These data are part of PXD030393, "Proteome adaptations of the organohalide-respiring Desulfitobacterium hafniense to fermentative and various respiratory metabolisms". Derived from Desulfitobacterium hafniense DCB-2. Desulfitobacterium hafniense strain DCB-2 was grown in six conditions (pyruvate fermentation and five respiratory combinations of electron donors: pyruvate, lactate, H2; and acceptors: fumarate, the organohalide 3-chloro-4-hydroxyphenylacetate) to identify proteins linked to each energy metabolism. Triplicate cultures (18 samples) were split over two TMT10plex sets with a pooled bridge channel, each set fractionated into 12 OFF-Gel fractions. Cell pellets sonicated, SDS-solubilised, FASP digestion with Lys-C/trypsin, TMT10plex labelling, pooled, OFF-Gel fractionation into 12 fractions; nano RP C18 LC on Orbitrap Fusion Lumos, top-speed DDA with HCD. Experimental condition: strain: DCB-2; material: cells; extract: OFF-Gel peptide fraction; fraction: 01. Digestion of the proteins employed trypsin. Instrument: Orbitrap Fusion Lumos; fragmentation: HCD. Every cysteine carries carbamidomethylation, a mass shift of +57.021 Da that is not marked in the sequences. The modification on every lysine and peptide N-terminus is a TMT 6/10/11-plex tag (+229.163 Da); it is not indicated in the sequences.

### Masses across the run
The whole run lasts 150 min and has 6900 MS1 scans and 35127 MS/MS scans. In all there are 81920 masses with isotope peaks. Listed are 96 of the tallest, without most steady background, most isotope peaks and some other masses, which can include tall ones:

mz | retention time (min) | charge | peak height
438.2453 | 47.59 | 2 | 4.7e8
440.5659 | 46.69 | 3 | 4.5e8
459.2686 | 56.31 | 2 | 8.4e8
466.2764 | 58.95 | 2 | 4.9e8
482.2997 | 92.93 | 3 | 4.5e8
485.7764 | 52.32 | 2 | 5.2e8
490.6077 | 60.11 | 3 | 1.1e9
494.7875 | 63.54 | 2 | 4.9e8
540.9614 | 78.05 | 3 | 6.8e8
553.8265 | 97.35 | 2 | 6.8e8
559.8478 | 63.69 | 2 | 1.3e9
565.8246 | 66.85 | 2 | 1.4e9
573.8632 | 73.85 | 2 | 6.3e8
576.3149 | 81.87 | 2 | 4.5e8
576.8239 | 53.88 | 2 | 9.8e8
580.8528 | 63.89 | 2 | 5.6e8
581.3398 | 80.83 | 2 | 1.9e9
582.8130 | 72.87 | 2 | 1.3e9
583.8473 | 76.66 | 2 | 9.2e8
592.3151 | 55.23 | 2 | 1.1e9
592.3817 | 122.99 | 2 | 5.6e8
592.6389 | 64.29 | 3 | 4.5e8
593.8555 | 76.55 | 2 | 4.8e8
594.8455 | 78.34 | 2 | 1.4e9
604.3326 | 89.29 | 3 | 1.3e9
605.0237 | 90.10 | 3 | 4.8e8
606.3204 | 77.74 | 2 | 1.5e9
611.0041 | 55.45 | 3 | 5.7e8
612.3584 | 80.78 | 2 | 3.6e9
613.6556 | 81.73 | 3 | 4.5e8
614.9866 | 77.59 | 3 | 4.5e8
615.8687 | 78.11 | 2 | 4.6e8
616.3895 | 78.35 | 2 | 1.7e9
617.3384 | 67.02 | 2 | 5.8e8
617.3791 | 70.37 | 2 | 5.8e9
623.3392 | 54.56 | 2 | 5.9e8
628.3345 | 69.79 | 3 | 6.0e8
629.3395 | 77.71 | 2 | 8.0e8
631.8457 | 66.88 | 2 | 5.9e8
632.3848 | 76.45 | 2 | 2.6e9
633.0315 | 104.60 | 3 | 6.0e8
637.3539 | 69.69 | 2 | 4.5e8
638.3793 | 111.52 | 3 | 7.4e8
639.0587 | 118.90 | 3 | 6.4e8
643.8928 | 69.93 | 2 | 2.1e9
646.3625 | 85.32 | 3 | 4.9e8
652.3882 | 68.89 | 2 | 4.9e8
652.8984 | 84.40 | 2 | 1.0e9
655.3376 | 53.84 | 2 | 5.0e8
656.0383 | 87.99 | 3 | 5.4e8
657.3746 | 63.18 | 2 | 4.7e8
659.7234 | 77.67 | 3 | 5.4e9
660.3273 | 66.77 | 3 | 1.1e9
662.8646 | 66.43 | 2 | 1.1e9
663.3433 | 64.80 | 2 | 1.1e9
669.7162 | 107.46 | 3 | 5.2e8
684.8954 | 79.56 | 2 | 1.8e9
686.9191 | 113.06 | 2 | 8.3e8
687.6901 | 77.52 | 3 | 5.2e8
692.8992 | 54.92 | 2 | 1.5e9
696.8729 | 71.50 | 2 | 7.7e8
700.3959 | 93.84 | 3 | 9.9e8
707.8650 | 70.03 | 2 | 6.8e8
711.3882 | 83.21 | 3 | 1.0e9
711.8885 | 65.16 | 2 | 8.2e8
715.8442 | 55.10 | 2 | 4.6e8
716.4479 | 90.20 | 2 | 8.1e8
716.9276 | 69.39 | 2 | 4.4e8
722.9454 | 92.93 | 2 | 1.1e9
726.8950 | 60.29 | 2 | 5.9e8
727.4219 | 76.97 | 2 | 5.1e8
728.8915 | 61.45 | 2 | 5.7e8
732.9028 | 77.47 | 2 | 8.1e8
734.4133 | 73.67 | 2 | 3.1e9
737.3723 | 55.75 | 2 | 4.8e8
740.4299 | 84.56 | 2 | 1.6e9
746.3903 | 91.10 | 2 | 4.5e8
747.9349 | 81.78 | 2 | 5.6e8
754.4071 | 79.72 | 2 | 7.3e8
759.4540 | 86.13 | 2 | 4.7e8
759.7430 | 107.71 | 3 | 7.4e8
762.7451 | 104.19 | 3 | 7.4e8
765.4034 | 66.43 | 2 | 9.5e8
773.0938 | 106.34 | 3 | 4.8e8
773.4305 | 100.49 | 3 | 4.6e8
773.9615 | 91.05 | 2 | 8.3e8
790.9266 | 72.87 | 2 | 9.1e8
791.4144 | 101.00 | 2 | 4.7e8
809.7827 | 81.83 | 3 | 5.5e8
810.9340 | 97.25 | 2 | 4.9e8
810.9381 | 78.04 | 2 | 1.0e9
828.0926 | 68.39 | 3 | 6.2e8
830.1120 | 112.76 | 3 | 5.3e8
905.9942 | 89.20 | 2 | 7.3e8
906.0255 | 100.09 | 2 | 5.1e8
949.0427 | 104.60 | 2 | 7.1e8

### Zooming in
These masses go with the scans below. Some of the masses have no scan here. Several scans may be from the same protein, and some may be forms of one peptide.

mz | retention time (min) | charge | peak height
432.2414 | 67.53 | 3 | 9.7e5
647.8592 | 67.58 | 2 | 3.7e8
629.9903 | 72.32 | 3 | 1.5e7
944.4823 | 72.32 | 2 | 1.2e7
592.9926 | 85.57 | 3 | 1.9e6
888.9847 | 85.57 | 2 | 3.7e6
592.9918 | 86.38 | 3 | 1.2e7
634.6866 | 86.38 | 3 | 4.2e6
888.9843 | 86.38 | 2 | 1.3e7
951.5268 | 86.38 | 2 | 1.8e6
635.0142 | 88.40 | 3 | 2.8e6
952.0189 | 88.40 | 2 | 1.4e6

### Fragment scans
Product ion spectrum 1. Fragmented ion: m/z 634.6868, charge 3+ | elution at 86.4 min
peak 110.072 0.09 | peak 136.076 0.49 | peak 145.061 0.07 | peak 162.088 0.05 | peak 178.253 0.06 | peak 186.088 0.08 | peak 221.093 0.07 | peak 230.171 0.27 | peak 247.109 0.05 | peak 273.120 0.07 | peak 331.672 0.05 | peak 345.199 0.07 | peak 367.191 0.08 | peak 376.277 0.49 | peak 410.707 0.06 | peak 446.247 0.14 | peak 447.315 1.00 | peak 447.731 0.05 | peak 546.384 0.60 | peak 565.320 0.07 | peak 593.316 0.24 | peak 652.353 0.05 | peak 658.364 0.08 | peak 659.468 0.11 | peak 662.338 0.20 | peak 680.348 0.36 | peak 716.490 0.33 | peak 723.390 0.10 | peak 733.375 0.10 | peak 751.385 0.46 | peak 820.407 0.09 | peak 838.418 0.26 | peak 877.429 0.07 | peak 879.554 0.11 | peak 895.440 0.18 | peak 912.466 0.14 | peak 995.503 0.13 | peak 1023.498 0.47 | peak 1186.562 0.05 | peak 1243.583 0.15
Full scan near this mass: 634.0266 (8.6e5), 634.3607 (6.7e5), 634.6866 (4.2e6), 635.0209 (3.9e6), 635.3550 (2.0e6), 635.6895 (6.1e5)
Fragment ions: 136.076 (Imm-Y), 145.061 (internal SG), 186.088 (internal GQ), 221.093 (internal YG), 230.171 (whole tag), 273.120 (internal SGQ), 345.199 (b1), 376.277 (y1), 446.247 (b2), 447.315 (y2), 546.384 (y3), 565.320 (a3), 593.316 (b3), 652.353 (a4), 659.468 (y4), 662.338 (b4-H2O), 680.348 (b4), 716.490 (y5), 723.390 (a5), 733.375 (b5-H2O), 751.385 (b5), 820.407 (b6-H2O), 838.418 (b6), 877.429 (b7-H2O), 879.554 (y6), 895.440 (b7), 995.503 (a8), 1023.498 (b8), 1186.562 (b9), 1243.583 (b10)
Likeliest peptide: DTFSASGQYGLVAK
Est. probability: 99%
Other possibilities: none close
Source protein: Major membrane immunogen, membrane-anchored lipoprotein (Dhaf_1503, B8FP30)

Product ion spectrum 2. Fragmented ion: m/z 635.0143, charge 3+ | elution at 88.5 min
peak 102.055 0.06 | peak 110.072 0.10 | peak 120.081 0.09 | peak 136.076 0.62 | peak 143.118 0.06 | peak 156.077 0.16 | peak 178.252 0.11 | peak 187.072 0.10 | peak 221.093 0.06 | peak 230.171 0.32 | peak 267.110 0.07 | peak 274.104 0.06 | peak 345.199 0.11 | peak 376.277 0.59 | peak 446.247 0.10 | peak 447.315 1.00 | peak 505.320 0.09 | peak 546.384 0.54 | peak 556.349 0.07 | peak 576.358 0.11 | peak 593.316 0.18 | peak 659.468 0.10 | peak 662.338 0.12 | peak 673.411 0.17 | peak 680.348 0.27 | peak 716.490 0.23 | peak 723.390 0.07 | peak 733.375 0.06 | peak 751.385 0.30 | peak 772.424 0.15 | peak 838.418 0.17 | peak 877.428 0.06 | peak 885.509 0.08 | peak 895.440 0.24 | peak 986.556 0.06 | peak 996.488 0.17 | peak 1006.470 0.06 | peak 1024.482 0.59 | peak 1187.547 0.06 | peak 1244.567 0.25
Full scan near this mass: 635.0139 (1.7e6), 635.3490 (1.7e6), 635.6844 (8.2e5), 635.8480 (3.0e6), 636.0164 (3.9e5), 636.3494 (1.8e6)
Against scan 1, this peptide measures about 0.98 Da heavier. The peaks in common include scan 1's b5, b6, b7, y1, y2, y3, y4 and y5. Shifted by that mass: that scan's b8 to 1024.482, b9 to 1187.547, b10 to 1244.567.
Fragment ions: 120.081 (Imm-F), 136.076 (Imm-Y), 187.072 (internal GQ[Deamidated]), 221.093 (internal YG), 230.171 (whole tag), 274.104 (internal SGQ[Deamidated]), 345.199 (b1), 376.277 (y1), 446.247 (b2), 447.315 (y2), 546.384 (y3), 593.316 (b3), 659.468 (y4), 662.338 (b4-H2O), 680.348 (b4), 716.490 (y5), 723.390 (a5), 733.375 (b5-H2O), 751.385 (b5), 838.418 (b6), 877.428 (b7-H2O), 895.440 (b7), 996.488 (a8), 1006.470 (b8-H2O), 1024.482 (b8), 1187.547 (b9), 1244.567 (b10)
Likeliest peptide: DTFSASGQ[Deamidated]YGLVAK
Est. probability: 99%
Other possibilities: none close
Source protein: Major membrane immunogen, membrane-anchored lipoprotein (Dhaf_1503, B8FP30)

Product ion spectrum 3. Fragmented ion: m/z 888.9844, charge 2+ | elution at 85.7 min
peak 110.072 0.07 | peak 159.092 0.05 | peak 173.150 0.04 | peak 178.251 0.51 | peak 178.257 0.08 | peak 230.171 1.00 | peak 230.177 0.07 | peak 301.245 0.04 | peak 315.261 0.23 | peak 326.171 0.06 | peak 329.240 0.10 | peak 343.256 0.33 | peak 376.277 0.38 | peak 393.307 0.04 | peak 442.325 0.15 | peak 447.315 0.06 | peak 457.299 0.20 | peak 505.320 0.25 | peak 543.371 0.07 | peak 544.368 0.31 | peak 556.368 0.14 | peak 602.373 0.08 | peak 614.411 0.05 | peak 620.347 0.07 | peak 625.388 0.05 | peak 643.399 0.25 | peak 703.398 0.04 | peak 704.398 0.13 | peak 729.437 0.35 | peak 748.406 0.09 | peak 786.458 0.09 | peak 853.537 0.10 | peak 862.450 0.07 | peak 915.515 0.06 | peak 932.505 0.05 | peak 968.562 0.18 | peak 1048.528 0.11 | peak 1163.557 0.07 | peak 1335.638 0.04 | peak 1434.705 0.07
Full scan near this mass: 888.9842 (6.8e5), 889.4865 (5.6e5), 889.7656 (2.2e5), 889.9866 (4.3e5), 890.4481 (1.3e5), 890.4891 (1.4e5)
Fragment ions: 159.092 (Imm-W), 230.171 (whole tag), 315.261 (a1), 343.256 (b1), 376.277 (y1), 442.325 (b2), 505.320 (y2), 543.371 (b3), 614.411 (b4), 620.347 (y3), 729.437 (b5), 748.406 (y5), 862.450 (y6), 915.515 (b6), 1048.528 (y7), 1163.557 (y8), 1335.638 (y10), 1434.705 (y11)
Likeliest peptide: IVTADWNGAN[Deamidated]EK
Est. probability: 98%
Other possibilities: none close
Source protein: Major membrane immunogen, membrane-anchored lipoprotein (Dhaf_1503, B8FP30)

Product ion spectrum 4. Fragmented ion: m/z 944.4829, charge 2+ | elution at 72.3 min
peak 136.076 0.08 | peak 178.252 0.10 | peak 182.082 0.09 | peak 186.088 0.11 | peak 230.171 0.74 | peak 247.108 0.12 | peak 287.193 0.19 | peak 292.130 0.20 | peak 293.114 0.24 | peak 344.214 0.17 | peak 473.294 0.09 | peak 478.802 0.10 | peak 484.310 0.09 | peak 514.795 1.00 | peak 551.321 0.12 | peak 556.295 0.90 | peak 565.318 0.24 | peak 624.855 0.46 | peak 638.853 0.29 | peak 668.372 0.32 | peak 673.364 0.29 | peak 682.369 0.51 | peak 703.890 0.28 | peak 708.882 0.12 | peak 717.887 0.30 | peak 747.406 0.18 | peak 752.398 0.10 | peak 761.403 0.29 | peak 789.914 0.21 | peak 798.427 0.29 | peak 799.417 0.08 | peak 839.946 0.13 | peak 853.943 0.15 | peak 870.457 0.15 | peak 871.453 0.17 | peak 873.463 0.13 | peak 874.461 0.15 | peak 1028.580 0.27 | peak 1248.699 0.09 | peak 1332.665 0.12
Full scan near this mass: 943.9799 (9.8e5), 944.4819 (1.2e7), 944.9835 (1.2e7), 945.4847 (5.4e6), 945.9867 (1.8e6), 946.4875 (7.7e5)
Fragment ions: 136.076 (Imm-Y), 182.082 (y1), 186.088 (internal GQ), 230.171 (whole tag), 287.193 (b1), 292.130 (y2-H2O), 293.114 (y2-NH3), 344.214 (b2), 473.294 (internal DK), 556.295 (b4), 565.318 (b7^2+), 638.853 (b8^2+), 673.364 (b9-H2O^2+), 682.369 (b9^2+), 708.882 (b10-H2O^2+), 717.887 (b10^2+), 752.398 (b11-H2O^2+), 761.403 (b11^2+), 789.914 (b12^2+), 853.943 (b13^2+), 1028.580 (b6), 1332.665 (y10)
Likeliest peptide: GGPDKDTFSASGQY
Est. probability: 99%
Other possibilities: none close
Source protein: Major membrane immunogen, membrane-anchored lipoprotein (Dhaf_1503, B8FP30)

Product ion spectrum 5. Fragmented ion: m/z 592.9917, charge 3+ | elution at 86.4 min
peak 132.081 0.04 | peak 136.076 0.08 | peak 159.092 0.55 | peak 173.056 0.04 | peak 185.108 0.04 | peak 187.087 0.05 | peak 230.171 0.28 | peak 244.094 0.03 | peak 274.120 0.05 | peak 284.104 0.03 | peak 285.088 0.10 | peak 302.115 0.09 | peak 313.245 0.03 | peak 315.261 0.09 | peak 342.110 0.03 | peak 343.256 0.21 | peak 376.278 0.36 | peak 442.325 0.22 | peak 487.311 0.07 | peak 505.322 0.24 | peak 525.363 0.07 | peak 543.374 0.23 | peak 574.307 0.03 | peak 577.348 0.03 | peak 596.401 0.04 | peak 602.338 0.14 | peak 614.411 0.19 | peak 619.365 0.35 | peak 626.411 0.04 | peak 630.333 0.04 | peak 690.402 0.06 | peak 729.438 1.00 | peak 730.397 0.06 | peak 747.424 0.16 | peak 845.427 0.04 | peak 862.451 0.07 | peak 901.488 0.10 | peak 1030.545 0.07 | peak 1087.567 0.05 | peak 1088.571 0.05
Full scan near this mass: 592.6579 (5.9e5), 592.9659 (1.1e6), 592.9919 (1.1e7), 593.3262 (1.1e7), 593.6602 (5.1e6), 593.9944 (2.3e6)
The same neutral mass as scan 3, at another charge. A modification may sit on another residue here, which would move the fragments between the two sites. Recurring here: that scan's b1, b2, b3, b4, b5, y1, y2 and y6.
Fragment ions: 159.092 (Imm-W), 173.056 (internal N[Deamidated]G), 230.171 (whole tag), 244.094 (internal NE), 274.120 (internal DW-CO), 302.115 (internal DW), 315.261 (a1), 343.256 (b1), 376.278 (y1), 442.325 (b2), 487.311 (y2-H2O), 505.322 (y2), 525.363 (b3-H2O), 543.374 (b3), 596.401 (b4-H2O), 602.338 (y3-NH3), 614.411 (b4), 619.365 (y3), 690.402 (y4), 729.438 (b5), 730.397 (y5-NH3), 747.424 (y5), 845.427 (y6-NH3), 862.451 (y6), 1030.545 (b7), 1087.567 (b8), 1088.571 (b8 isotope)
Likeliest peptide: IVTADWN[Deamidated]GANEK
Est. probability: 99%
Other possibilities: none close
Source protein: Major membrane immunogen, membrane-anchored lipoprotein (Dhaf_1503, B8FP30)

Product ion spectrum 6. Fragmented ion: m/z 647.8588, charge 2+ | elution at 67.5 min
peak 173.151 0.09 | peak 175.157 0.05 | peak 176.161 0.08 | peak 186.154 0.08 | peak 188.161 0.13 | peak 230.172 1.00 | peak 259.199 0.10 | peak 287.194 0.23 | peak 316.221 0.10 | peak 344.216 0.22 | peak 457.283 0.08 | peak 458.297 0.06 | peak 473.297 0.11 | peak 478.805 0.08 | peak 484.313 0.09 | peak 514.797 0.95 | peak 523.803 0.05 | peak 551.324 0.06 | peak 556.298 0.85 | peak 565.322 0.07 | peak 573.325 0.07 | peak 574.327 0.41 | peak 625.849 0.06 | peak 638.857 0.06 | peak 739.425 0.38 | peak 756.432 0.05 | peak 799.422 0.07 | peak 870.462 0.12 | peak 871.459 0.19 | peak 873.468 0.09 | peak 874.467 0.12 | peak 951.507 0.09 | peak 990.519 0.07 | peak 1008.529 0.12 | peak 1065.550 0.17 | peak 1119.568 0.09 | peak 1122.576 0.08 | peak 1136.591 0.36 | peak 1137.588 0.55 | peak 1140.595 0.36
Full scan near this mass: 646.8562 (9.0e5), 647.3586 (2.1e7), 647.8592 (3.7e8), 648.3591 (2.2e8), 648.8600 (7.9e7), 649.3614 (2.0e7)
Relative to scan 4, this peptide measures about 593.25 Da lighter. Recurring here: scan 4's b1, b2, b4 and b7^2+. Shifted by that mass: scan 4's y10 to 739.425 (y4 here).
Fragment ions: 230.172 (whole tag), 259.199 (a1), 287.194 (b1), 316.221 (a2), 344.216 (b2), 457.283 (b5^2+), 473.297 (internal DK), 514.797 (b6^2+), 556.298 (b4), 565.322 (b7^2+), 638.857 (precursor-H2O^2+), 739.425 (y4), 951.507 (y6), 990.519 (y7-H2O), 1008.529 (y7)
Likeliest peptide: GGPDKDTF
Est. probability: 99%
Other possibilities: none close
Source protein: Major membrane immunogen, membrane-anchored lipoprotein (Dhaf_1503, B8FP30)

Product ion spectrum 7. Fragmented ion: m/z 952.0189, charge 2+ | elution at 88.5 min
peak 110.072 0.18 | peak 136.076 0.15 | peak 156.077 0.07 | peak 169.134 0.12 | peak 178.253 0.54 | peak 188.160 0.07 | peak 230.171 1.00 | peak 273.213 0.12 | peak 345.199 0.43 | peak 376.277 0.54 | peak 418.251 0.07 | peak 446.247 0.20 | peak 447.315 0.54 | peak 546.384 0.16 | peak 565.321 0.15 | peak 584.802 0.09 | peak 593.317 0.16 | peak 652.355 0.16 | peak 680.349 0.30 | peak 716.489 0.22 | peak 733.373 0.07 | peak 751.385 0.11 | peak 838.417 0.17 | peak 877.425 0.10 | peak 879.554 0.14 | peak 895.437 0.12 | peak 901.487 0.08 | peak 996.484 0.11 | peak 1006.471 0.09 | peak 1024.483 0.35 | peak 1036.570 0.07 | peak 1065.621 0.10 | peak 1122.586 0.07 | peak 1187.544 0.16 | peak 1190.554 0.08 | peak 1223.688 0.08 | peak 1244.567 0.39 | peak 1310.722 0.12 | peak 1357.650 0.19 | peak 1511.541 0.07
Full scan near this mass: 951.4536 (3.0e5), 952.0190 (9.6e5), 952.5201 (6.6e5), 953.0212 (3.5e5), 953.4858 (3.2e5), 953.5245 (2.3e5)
The same neutral mass as scan 2, in a different charge state and at about the same time. Shared peaks include scan 2's b7, b8, b9, b10, y1, y2, y3 and y5.
Fragment ions: 136.076 (Imm-Y), 230.171 (whole tag), 345.199 (b1), 376.277 (y1), 418.251 (a2), 446.247 (b2), 447.315 (y2), 546.384 (y3), 565.321 (a3), 593.317 (b3), 652.355 (a4), 680.349 (b4), 716.489 (y5), 733.373 (b5-H2O), 751.385 (b5), 838.417 (b6), 877.425 (b7-H2O), 879.554 (y6), 895.437 (b7), 996.484 (a8), 1006.471 (b8-H2O), 1024.483 (b8), 1065.621 (y8), 1187.544 (b9), 1223.688 (y10), 1244.567 (b10), 1310.722 (y11), 1357.650 (b11)
Likeliest peptide: DTFSASGQ[Deamidated]YGLVAK
Est. probability: 99%
Other possibilities: none close
Source protein: Major membrane immunogen, membrane-anchored lipoprotein (Dhaf_1503, B8FP30)

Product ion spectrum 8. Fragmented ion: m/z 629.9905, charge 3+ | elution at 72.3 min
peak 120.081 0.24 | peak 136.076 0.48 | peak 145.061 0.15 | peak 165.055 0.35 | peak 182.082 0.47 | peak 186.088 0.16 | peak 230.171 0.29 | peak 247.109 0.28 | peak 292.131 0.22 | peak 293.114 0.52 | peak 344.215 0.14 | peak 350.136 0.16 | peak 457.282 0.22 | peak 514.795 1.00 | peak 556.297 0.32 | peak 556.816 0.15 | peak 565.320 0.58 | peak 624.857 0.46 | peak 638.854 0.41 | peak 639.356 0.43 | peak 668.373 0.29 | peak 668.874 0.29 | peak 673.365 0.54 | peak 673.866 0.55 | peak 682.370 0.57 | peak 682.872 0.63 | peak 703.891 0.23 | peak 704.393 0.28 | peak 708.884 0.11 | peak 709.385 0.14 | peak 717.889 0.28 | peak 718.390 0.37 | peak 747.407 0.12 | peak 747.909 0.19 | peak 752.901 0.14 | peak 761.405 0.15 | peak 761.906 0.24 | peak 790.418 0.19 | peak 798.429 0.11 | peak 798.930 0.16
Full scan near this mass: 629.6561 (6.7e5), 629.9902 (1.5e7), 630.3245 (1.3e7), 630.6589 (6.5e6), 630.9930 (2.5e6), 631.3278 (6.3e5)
The same neutral mass as scan 4, in a different charge state and at about the same time. Shared peaks include that scan's b2, b4, b7^2+, b8^2+, b9^2+, b10^2+, b11^2+ and y1.
Fragment ions: 120.081 (Imm-F), 136.076 (Imm-Y), 145.061 (internal SG), 182.082 (y1), 186.088 (internal GQ), 230.171 (whole tag), 292.131 (y2-H2O), 293.114 (y2-NH3), 344.215 (b2), 350.136 (y3-NH3), 457.282 (b5^2+), 514.795 (b6^2+), 556.297 (b4), 565.320 (b7^2+), 638.854 (b8^2+), 639.356 (b8^2+ isotope), 673.365 (b9-H2O^2+), 673.866 (b9-H2O^2+ isotope), 682.370 (b9^2+), 682.872 (b9^2+ isotope), 708.884 (b10-H2O^2+), 709.385 (b10-H2O^2+ isotope), 717.889 (b10^2+), 718.390 (b10^2+ isotope), 761.405 (b11^2+), 761.906 (b11^2+ isotope)
Likeliest peptide: GGPDKDTFSASGQY
Est. probability: 99%
Other possibilities: none close
Source protein: Major membrane immunogen, membrane-anchored lipoprotein (Dhaf_1503, B8FP30)

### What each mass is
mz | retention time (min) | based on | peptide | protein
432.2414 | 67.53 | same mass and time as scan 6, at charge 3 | GGPDKDTF | Major membrane immunogen, membrane-anchored lipoprotein (B8FP30)
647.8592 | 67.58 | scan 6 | GGPDKDTF | Major membrane immunogen, membrane-anchored lipoprotein (B8FP30)
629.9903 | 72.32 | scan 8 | GGPDKDTFSASGQY | Major membrane immunogen, membrane-anchored lipoprotein (B8FP30)
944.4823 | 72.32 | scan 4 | GGPDKDTFSASGQY | Major membrane immunogen, membrane-anchored lipoprotein (B8FP30)
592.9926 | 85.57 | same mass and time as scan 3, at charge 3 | IVTADWNGAN[Deamidated]EK | Major membrane immunogen, membrane-anchored lipoprotein (B8FP30)
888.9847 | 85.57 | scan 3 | IVTADWNGAN[Deamidated]EK | Major membrane immunogen, membrane-anchored lipoprotein (B8FP30)
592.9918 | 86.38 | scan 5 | IVTADWN[Deamidated]GANEK | Major membrane immunogen, membrane-anchored lipoprotein (B8FP30)
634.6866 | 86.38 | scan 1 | DTFSASGQYGLVAK | Major membrane immunogen, membrane-anchored lipoprotein (B8FP30)
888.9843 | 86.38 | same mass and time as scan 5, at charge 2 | IVTADWN[Deamidated]GANEK | Major membrane immunogen, membrane-anchored lipoprotein (B8FP30)
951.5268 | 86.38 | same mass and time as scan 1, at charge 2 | DTFSASGQYGLVAK | Major membrane immunogen, membrane-anchored lipoprotein (B8FP30)
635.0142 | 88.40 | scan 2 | DTFSASGQ[Deamidated]YGLVAK | Major membrane immunogen, membrane-anchored lipoprotein (B8FP30)
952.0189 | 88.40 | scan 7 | DTFSASGQ[Deamidated]YGLVAK | Major membrane immunogen, membrane-anchored lipoprotein (B8FP30)

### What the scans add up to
- Scans 1, 2, 3, 4, 5, 6, 7 and 8: 4 peptides of Major membrane immunogen, membrane-anchored lipoprotein (Dhaf_1503, B8FP30). These scans cover residues 72-102 of its 415 residues.